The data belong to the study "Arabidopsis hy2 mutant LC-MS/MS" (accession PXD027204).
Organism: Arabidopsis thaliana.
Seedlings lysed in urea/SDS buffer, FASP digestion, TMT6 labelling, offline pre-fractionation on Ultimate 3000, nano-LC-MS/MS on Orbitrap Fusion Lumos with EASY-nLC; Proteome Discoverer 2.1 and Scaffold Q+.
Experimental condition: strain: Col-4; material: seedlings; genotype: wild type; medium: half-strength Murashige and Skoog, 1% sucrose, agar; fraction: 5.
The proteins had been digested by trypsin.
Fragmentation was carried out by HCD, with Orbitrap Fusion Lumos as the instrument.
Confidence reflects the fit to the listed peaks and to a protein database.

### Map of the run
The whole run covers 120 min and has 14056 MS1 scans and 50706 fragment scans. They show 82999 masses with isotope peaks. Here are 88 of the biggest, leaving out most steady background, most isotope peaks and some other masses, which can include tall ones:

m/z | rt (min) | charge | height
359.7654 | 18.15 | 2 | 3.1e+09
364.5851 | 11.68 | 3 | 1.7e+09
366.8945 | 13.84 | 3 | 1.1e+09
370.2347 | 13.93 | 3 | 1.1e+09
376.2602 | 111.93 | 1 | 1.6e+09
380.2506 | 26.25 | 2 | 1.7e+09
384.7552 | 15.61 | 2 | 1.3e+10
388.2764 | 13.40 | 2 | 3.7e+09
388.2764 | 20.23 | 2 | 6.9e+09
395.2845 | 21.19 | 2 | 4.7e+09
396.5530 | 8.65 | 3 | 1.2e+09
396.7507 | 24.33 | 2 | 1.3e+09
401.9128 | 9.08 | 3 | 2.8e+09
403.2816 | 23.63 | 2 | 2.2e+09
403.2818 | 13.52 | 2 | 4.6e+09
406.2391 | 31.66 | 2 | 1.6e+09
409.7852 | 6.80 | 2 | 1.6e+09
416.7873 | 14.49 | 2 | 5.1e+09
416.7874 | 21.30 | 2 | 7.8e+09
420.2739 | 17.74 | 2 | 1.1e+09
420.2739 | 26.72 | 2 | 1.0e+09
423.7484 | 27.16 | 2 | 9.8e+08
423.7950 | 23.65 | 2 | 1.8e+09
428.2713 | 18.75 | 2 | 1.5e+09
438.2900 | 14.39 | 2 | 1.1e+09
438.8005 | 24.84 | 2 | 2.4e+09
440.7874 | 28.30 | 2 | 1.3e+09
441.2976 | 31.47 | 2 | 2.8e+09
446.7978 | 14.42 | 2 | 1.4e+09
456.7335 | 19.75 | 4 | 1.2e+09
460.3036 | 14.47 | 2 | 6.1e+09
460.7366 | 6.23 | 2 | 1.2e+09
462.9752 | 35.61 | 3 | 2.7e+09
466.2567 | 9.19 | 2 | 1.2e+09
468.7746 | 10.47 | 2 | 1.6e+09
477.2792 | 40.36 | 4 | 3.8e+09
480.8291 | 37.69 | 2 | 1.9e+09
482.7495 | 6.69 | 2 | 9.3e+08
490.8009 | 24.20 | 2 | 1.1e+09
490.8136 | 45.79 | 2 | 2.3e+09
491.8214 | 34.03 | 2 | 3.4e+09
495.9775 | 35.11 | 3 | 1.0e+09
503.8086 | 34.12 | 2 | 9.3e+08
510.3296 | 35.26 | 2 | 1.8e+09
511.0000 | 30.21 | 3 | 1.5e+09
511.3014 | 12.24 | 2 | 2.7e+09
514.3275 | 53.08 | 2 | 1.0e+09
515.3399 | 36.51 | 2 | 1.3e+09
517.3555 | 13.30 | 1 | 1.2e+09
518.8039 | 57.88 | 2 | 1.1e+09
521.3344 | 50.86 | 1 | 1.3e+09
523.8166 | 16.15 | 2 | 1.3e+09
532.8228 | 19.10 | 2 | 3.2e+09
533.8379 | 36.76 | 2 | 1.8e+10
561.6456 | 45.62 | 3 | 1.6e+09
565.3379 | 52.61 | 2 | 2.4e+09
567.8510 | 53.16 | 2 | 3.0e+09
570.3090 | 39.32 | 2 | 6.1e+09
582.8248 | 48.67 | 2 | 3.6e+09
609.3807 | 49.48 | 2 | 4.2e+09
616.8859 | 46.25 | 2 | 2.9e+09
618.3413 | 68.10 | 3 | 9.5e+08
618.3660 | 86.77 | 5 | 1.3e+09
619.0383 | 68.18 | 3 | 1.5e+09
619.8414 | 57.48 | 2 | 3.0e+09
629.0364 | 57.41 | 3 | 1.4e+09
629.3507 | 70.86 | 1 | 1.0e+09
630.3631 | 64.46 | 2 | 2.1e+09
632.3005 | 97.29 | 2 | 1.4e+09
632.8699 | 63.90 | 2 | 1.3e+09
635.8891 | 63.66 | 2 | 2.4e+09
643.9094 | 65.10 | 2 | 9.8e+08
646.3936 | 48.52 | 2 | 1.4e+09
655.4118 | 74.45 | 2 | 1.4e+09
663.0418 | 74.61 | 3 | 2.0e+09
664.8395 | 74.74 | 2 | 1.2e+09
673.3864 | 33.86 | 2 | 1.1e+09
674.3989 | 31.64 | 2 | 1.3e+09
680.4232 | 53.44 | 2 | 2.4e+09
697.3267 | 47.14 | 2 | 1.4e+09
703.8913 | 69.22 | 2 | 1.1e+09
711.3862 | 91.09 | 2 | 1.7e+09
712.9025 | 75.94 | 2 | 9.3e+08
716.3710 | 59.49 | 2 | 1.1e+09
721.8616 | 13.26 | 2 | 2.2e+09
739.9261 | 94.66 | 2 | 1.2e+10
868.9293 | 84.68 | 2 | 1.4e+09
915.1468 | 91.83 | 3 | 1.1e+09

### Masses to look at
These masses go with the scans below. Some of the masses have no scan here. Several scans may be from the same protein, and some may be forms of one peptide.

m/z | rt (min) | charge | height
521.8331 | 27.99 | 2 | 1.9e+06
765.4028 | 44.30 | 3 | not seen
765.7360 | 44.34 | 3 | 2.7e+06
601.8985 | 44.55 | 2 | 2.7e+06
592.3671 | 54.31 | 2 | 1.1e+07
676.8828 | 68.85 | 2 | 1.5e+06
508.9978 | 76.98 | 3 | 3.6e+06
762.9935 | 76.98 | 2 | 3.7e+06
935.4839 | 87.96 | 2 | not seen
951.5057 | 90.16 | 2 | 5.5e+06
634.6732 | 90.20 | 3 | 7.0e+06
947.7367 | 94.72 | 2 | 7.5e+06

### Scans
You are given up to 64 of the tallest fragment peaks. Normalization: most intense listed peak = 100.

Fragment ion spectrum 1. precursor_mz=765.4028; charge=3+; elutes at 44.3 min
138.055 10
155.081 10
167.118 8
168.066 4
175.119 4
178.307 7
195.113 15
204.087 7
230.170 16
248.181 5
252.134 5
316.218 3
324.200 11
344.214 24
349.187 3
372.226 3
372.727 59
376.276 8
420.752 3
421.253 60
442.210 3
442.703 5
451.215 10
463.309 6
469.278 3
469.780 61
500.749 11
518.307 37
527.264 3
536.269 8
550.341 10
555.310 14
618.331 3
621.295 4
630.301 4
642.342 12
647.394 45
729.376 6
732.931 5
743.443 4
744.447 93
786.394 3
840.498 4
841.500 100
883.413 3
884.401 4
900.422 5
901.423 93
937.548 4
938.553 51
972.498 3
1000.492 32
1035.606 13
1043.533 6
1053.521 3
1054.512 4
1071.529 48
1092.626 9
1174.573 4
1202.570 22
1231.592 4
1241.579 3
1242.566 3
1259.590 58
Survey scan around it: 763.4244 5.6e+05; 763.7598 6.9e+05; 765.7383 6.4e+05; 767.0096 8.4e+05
Suggested sequence: (tmt)-NPNSSGDVAMGPPPPPSSK(tmt)
Assignment confidence: almost certain
Source protein: Uncharacterized protein (AXX17_At2g15630, A0A178W283)
Assignments: y1 (376.276), y2 (463.309), y3 (550.341), y4 (647.394), y4²⁺ (324.200), y5 (744.447), y5²⁺ (372.727), y6 (841.500), y6²⁺ (421.253), y7 (938.553), y7²⁺ (469.780), y8 (1035.606), y8²⁺ (518.307), y9 (1092.626), b1 (344.214), b3 (555.310), b4 (642.342), b5 (729.376), b6 (786.394), b7 (901.423), b8 (1000.492), b9 (1071.529), b10 (1202.570), b11 (1259.590), b7-H2O (883.413), b7-NH3 (884.401), b9-H2O (1053.521), b9-NH3 (1054.512), b11-H2O (1241.579), b11-NH3 (1242.566), a1 (316.218), a8 (972.498), a9 (1043.533), a10 (1174.573), a11 (1231.592), int(GP) (155.081), int(PP-CO) (167.118), int(PP) (195.113), int(GPP) (252.134), int(GPPP) (349.187), cleaved tag (230.170)

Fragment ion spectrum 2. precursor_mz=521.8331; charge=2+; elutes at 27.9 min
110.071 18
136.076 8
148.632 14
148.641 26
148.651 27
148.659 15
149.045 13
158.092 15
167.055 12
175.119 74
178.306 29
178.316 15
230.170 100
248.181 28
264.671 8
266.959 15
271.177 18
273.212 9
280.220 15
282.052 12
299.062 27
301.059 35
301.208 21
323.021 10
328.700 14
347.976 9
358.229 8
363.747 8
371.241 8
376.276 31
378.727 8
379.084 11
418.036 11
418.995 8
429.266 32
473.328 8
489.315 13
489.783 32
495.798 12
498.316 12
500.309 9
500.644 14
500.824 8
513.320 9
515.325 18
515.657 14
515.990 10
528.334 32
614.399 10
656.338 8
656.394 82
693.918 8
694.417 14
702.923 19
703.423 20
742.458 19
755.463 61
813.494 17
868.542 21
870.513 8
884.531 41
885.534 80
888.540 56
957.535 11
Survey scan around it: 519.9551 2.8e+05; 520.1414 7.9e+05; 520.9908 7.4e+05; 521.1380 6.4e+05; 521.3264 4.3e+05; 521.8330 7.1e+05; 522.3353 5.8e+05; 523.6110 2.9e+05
Suggested sequence: (tmt)-AQVQVIR
Assignment confidence: almost certain
Source protein: TNF receptor-associated factor homolog 1a (TRAF1A, Q8RY18)
Assignments: y1 (175.119), y4 (515.325), y5 (614.399), y6 (742.458), b1 (301.208), b2 (429.266), b3 (528.334), b4 (656.394), b5 (755.463), b6 (868.542), y1-NH3 (158.092), y2-NH3 (271.177), a1 (273.212), p-NH3²⁺ (513.320), cleaved tag (230.170)

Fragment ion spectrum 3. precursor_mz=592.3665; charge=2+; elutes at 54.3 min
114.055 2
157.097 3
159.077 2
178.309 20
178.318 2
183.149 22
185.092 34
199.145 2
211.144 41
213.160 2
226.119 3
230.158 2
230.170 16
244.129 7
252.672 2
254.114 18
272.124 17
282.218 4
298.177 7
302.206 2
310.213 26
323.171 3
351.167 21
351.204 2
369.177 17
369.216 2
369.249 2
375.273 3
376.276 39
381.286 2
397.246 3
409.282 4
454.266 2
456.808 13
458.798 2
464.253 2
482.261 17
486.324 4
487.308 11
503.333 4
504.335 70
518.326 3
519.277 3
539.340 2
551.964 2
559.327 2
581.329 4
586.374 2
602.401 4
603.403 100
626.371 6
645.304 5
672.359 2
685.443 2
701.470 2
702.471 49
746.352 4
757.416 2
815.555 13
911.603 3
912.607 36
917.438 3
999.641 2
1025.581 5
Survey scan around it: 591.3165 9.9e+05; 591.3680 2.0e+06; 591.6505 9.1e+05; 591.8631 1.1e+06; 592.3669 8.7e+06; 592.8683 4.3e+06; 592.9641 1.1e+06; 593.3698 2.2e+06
Suggested sequence: (ac)-AASPLVVQK(tmt)
Assignment confidence: almost certain
Source protein: Peptide methionine sulfoxide reductase B5 (MSRB5, Q9ZS91)
Assignments: y1 (376.276), y2 (504.335), y3 (603.403), y4 (702.471), y5 (815.555), y6 (912.607), y6²⁺ (456.808), y7 (999.641), b1 (114.055), b2 (185.092), b3 (272.124), b4 (369.177), b5 (482.261), b6 (581.329), y2-H2O (486.324), y2-NH3 (487.308), y3-NH3 (586.374), y4-NH3 (685.443), b3-H2O (254.114), b4-H2O (351.167), b5-H2O (464.253), a2 (157.097), a3 (244.129), a5 (454.266), int(AS) (159.077), int(PL-CO) (183.149), int(VV) (199.145), int(PL) (211.144), int(LV) (213.160), int(SPL) (298.177), int(PLV) (310.213), int(ASPL) (369.216), int(SPLV) (397.246), int(PLVV) (409.282), cleaved tag (230.170)
Likely also present: (tmt)-GDENTIC(cam)MSYK(tmt) [z=3] - y2 (539.340), y3 (626.371), b4 (645.304), b5 (746.352), y4 (757.416), y5 (917.438)

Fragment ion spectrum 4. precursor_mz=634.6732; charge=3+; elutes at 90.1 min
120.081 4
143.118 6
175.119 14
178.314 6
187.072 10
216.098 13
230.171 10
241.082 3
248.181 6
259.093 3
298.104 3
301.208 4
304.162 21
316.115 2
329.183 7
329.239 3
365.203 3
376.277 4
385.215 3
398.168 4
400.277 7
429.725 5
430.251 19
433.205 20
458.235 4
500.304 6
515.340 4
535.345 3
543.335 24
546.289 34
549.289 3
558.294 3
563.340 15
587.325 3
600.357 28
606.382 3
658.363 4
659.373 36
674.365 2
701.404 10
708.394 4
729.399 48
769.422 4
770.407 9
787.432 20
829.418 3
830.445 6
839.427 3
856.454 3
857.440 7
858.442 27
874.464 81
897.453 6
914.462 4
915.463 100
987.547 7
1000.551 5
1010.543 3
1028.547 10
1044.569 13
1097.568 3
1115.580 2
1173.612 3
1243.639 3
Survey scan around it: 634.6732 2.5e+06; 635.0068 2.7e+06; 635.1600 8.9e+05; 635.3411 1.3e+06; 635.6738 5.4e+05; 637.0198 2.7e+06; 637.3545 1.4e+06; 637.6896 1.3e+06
Suggested sequence: (tmt)-AEIGEEGISQLIEER
Assignment confidence: almost certain
Source protein: Cysteine--tRNA ligase 2, cytoplasmic (At5g38830, B3LFA4)
Assignments: y1 (175.119), y2 (304.162), y3 (433.205), y4 (546.289), y5 (659.373), y6 (787.432), y7 (874.464), y8 (987.547), y9 (1044.569), y10 (1173.612), b1 (301.208), b2 (430.251), b3 (543.335), b4 (600.357), b5 (729.399), b6 (858.442), b7 (915.463), b8 (1028.547), b9 (1115.580), b10 (1243.639), y6-H2O (769.422), y6-NH3 (770.407), y6-H2O²⁺ (385.215), y7-H2O (856.454), y7-NH3 (857.440), b7-H2O (897.453), b8-H2O (1010.543), b9-H2O (1097.568), a3 (515.340), a5 (701.404), a6 (830.445), a8 (1000.551), int(GE) (187.072), int(SQ) (216.098), int(EE-H2O) (241.082), int(EE) (259.093), int(GEE-H2O) (298.104), int(GEE) (316.115), int(ISQ) (329.183), cleaved tag (230.171)

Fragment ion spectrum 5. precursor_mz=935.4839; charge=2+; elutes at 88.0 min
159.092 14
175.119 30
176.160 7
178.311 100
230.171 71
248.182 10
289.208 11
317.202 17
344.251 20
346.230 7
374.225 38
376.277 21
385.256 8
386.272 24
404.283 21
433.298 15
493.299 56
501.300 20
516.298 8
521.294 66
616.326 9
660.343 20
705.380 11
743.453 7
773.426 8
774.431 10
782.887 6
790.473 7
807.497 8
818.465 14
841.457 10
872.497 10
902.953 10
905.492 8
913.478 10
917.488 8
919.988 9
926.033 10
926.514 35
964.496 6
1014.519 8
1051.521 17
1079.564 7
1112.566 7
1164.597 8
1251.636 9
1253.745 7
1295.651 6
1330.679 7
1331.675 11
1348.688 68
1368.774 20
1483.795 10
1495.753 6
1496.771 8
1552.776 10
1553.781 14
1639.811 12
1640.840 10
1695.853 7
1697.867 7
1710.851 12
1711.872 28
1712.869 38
Suggested sequence: (tmt)-SGFPSLSSSSQTWLR via the M+1 peak
Assignment confidence: highly likely
Source protein: Uncharacterized protein (AXX17_At2g15630, A0A178W283)
Assignments: y1 (175.119), y8 (964.496), y9 (1051.521), y10 (1164.597), y11 (1251.636), y12 (1348.688), y13 (1495.753), y14 (1552.776), b1 (317.202), b2 (374.225), b3 (521.294), b5 (705.380), b6 (818.465), b7 (905.492), b9 (1079.564), y12-H2O (1330.679), y12-NH3 (1331.675), a1 (289.208), a2 (346.230), a3 (493.299), a6 (790.473), immonium W (159.092), cleaved tag (230.171), y14+i (1553.781)

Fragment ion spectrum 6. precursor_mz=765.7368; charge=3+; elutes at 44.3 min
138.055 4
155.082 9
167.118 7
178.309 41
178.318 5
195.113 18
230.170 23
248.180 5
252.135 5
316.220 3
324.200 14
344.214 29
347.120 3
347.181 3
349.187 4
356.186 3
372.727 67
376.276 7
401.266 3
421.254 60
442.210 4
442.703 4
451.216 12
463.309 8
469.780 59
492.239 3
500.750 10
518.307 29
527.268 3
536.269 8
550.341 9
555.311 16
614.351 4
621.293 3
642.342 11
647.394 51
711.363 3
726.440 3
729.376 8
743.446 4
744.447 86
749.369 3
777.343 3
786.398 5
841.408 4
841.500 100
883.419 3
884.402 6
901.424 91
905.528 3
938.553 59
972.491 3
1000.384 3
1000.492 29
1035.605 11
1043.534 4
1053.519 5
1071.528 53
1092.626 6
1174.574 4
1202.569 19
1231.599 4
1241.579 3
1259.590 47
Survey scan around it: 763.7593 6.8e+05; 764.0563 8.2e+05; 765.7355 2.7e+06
Suggested sequence: (tmt)-NPNSSGDVAMGPPPPPSSK(tmt) via the M+1 peak
Assignment confidence: almost certain
Source protein: Uncharacterized protein (AXX17_At2g15630, A0A178W283)
Assignments: y1 (376.276), y2 (463.309), y3 (550.341), y4 (647.394), y4²⁺ (324.200), y5 (744.447), y5²⁺ (372.727), y6 (841.500), y6²⁺ (421.254), y7 (938.553), y7²⁺ (469.780), y8 (1035.605), y8²⁺ (518.307), y9 (1092.626), b1 (344.214), b3 (555.311), b4 (642.342), b5 (729.376), b6 (786.398), b7 (901.424), b8 (1000.492), b9 (1071.528), b10 (1202.569), b11 (1259.590), y5-H2O (726.440), b5-H2O (711.363), b7-H2O (883.419), b7-NH3 (884.402), b9-H2O (1053.519), b11-H2O (1241.579), a1 (316.220), a4 (614.351), a8 (972.491), a9 (1043.534), a10 (1174.574), a11 (1231.599), int(GP) (155.082), int(PP-CO) (167.118), int(PP) (195.113), int(GPP) (252.135), int(SSGD) (347.120), int(GPPP) (349.187), cleaved tag (230.170)

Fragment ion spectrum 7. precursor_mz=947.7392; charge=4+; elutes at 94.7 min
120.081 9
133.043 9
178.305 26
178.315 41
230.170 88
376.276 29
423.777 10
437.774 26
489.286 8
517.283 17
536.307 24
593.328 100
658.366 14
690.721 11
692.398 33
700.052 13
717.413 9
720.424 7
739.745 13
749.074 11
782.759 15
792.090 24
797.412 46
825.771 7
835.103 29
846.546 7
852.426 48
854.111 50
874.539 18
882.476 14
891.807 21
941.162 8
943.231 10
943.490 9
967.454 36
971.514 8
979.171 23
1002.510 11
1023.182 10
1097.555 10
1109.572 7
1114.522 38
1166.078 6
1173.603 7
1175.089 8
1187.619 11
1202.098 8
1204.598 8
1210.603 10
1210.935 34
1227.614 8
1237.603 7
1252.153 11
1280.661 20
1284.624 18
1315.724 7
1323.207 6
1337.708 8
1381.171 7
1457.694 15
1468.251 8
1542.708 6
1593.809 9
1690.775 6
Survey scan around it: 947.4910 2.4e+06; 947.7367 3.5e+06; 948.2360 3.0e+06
Suggested sequence: (tmt)-GTEK(tmt)PGTGEYDK(tmt)FFEEGIFDC(cam)VGC(cam)K(tmt) via the M+1 peak
Assignment confidence: almost certain
Source protein: Peptide methionine sulfoxide reductase B5 (MSRB5, Q9ZS91)
Assignments: y1 (376.276), y2 (536.307), y3 (593.328), y4 (692.398), y5 (852.426), y6 (967.454), y7 (1114.522), y8 (1227.614), y9 (1284.624), y11 (1542.708), y14²⁺ (1097.555), b3 (517.283), b4 (874.539), b4²⁺ (437.774), b9 (1315.724), b9²⁺ (658.366), b11 (1593.809), b11²⁺ (797.412), b13³⁺ (700.052), b14³⁺ (749.074), b15³⁺ (792.090), b16²⁺ (1252.153), b16³⁺ (835.103), b17²⁺ (1280.661), b17³⁺ (854.111), b18³⁺ (891.807), b20²⁺ (1468.251), b20³⁺ (979.171), a3 (489.286), a4 (846.546), p-NH3⁴⁺ (943.231), immonium F (120.081), immonium C(cam) (133.043), cleaved tag (230.170), p-NH3⁴⁺+i (943.490)

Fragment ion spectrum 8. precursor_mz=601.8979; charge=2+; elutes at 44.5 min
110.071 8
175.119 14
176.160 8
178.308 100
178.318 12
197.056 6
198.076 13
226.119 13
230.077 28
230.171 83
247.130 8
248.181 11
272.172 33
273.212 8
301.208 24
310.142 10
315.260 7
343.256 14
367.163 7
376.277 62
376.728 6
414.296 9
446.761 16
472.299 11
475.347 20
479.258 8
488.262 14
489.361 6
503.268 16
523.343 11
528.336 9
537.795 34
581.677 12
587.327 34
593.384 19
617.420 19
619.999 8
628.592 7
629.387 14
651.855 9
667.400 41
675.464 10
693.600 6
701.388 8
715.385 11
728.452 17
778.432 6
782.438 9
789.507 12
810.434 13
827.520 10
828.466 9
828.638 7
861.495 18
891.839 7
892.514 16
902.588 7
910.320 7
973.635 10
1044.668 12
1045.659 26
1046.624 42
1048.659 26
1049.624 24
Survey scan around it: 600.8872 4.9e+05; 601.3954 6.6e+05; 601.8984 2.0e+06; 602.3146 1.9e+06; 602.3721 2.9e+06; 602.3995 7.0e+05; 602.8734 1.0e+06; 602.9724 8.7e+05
Suggested sequence: (tmt)-ALNTVVK(tmt)
Assignment confidence: almost certain
Source protein: Protein trichome birefringence-like 10 (TBL10, Q9LDG2)
Assignments: y1 (376.277), y2 (475.347), y4 (675.464), y5 (789.507), y6 (902.588), b1 (301.208), b2 (414.296), b3 (528.336), b4 (629.387), b5 (728.452), b6 (827.520), a1 (273.212), p-NH3²⁺ (593.384), cleaved tag (230.171)

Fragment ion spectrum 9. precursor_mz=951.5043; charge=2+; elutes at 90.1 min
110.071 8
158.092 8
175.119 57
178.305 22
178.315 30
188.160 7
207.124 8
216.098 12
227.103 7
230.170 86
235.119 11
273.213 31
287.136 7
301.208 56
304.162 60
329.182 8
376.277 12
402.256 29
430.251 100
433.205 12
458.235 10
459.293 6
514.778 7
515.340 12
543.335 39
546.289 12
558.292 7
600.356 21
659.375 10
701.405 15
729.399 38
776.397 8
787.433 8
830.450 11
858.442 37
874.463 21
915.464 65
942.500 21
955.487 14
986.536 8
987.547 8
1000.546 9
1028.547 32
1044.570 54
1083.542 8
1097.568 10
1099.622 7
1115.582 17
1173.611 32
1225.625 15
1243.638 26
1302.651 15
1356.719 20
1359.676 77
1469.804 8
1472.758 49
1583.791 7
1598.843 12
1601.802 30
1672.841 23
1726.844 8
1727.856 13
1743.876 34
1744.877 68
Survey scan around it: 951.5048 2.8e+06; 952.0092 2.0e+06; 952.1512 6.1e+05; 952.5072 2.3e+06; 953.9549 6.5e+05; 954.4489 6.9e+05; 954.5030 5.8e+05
Same neutral mass as scan 4, in a different charge state and at about the same time. Shared peaks include scan 4's y3, y4, y5, y6, y7, y8, y9 and y10.
Suggested sequence: (tmt)-AEIGEEGISQLIEER
Assignment confidence: almost certain
Source protein: Cysteine--tRNA ligase 2, cytoplasmic (At5g38830, B3LFA4)
Assignments: y1 (175.119), y2 (304.162), y3 (433.205), y4 (546.289), y5 (659.375), y6 (787.433), y7 (874.463), y8 (987.547), y9 (1044.570), y10 (1173.611), y11 (1302.651), y12 (1359.676), y13 (1472.758), y14 (1601.802), b1 (301.208), b2 (430.251), b3 (543.335), b4 (600.356), b5 (729.399), b6 (858.442), b7 (915.464), b8 (1028.547), b9 (1115.582), b10 (1243.638), b11 (1356.719), b12 (1469.804), b13 (1598.843), y1-NH3 (158.092), y2-NH3 (287.136), y14-H2O (1583.791), b9-H2O (1097.568), b10-H2O (1225.625), a1 (273.213), a2 (402.256), a3 (515.340), a5 (701.405), a6 (830.450), a8 (1000.546), p-H2O²⁺ (942.500), int(SQ) (216.098), int(ISQ) (329.182), cleaved tag (230.170)

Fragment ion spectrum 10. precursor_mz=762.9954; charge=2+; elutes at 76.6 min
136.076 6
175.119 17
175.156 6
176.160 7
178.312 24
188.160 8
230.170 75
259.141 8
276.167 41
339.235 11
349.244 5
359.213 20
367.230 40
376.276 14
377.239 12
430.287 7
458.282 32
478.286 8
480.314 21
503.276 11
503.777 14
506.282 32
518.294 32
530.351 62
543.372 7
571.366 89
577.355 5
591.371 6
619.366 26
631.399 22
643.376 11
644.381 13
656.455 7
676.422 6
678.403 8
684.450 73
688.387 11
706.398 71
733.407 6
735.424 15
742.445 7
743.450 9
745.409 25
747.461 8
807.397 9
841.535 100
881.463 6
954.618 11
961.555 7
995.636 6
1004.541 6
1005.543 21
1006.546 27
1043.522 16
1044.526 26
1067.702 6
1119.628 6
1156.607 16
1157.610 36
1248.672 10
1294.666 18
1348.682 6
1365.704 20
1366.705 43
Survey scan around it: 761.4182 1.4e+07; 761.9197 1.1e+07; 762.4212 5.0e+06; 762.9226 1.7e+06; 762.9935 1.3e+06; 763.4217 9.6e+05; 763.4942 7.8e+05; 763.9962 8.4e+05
Suggested sequence: (tmt)-EVLIPITPGK(tmt)
Assignment confidence: almost certain
Source protein: Cysteine--tRNA ligase 2, cytoplasmic (At5g38830, B3LFA4)
Assignments: y1 (376.276), y3 (530.351), y4 (631.399), y6 (841.535), y7 (954.618), y8 (1067.702), b1 (359.213), b2 (458.282), b3 (571.366), b4 (684.450), b7 (995.636), a2 (430.287), a3 (543.372), a4 (656.455), cleaved tag (230.170)
Likely also present: (tmt)-HLYVFDLETR [z=2] - y1 (175.119), y2 (276.167), b2 (480.314), y4 (518.294), b3 (643.376), b4 (742.445), b6 (1004.541)

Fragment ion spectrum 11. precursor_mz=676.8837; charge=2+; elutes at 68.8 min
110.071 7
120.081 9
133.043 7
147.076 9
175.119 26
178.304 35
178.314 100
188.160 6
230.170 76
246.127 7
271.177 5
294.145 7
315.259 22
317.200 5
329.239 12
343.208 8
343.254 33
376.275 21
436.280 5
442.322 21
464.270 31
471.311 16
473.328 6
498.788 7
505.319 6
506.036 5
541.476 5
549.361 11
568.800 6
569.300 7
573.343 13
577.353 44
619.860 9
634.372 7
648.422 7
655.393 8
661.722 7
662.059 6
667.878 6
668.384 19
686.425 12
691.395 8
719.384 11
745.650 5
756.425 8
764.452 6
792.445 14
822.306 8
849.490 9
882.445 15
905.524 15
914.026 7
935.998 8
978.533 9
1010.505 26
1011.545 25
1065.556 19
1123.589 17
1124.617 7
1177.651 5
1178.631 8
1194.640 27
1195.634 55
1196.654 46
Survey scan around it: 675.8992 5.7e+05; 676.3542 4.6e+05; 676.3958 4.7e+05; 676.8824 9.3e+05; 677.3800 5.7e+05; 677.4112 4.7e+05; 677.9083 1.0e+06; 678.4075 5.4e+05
Suggested sequence: (tmt)-IQYGTLC(cam)IR
Assignment confidence: almost certain
Source protein: Phosphoglycolate phosphatase 1B, chloroplastic (PGLP1B, P0DKC4) (or a close relative)
Assignments: y1 (175.119), y6 (719.384), y7 (882.445), y8 (1010.505), b1 (343.254), b2 (471.311), b3 (634.372), b4 (691.395), b5 (792.445), b6 (905.524), b7 (1065.556), b8 (1178.631), y2-NH3 (271.177), a1 (315.259), a5 (764.452), p-H2O²⁺ (667.878), immonium C(cam) (133.043), cleaved tag (230.170)
Likely also present: (tmt)-LTELYEK(tmt) [z=2] - y1 (376.275), y2 (505.319), b3 (573.343), y3 (668.384), b4 (686.425), b5 (849.490), b6 (978.533), y6 (1011.545)

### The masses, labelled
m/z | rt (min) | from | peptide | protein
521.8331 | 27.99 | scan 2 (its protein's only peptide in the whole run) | (tmt)-AQVQVIR | TRAF1A (rests on one peptide)
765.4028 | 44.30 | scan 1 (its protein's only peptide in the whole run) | (tmt)-NPNSSGDVAMGPPPPPSSK(tmt) | Uncharacterized protein (A0A178W283) (rests on one peptide)
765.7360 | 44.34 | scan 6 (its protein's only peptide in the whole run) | (tmt)-NPNSSGDVAMGPPPPPSSK(tmt) via the M+1 peak | Uncharacterized protein (A0A178W283) (rests on one peptide)
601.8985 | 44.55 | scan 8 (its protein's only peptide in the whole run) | (tmt)-ALNTVVK(tmt) | TBL10 (rests on one peptide)
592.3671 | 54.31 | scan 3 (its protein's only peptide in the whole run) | (ac)-AASPLVVQK(tmt) | MSRB5 (rests on one peptide)
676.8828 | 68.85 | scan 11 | (tmt)-IQYGTLC(cam)IR | PGLP1B (or a close relative)
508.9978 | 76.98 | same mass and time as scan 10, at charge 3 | (tmt)-EVLIPITPGK(tmt) | At5g38830
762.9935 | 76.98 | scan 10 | (tmt)-EVLIPITPGK(tmt) | At5g38830
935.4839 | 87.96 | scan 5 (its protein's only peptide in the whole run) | (tmt)-SGFPSLSSSSQTWLR via the M+1 peak | Uncharacterized protein (A0A178W283) (rests on one peptide)
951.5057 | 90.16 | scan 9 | (tmt)-AEIGEEGISQLIEER | At5g38830
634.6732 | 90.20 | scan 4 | (tmt)-AEIGEEGISQLIEER | At5g38830
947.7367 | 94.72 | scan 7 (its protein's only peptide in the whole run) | (tmt)-GTEK(tmt)PGTGEYDK(tmt)FFEEGIFDC(cam)VGC(cam)K(tmt) via the M+1 peak | MSRB5 (rests on one peptide)

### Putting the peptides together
- Scans 1, 5 and 6: 2 peptides of Uncharacterized protein (AXX17_At2g15630, A0A178W283). These scans cover residues 58-72 and 80-98 of its 649 residues.
- Scans 3 and 7: 2 peptides of Peptide methionine sulfoxide reductase B5 (MSRB5, Q9ZS91). These scans cover residues 2-10 and 31-55 of its 139 residues.
- Scans 4, 9 and 10: 2 peptides of Cysteine--tRNA ligase 2, cytoplasmic (At5g38830, B3LFA4). These scans cover residues 19-28 and 450-464 of its 511 residues.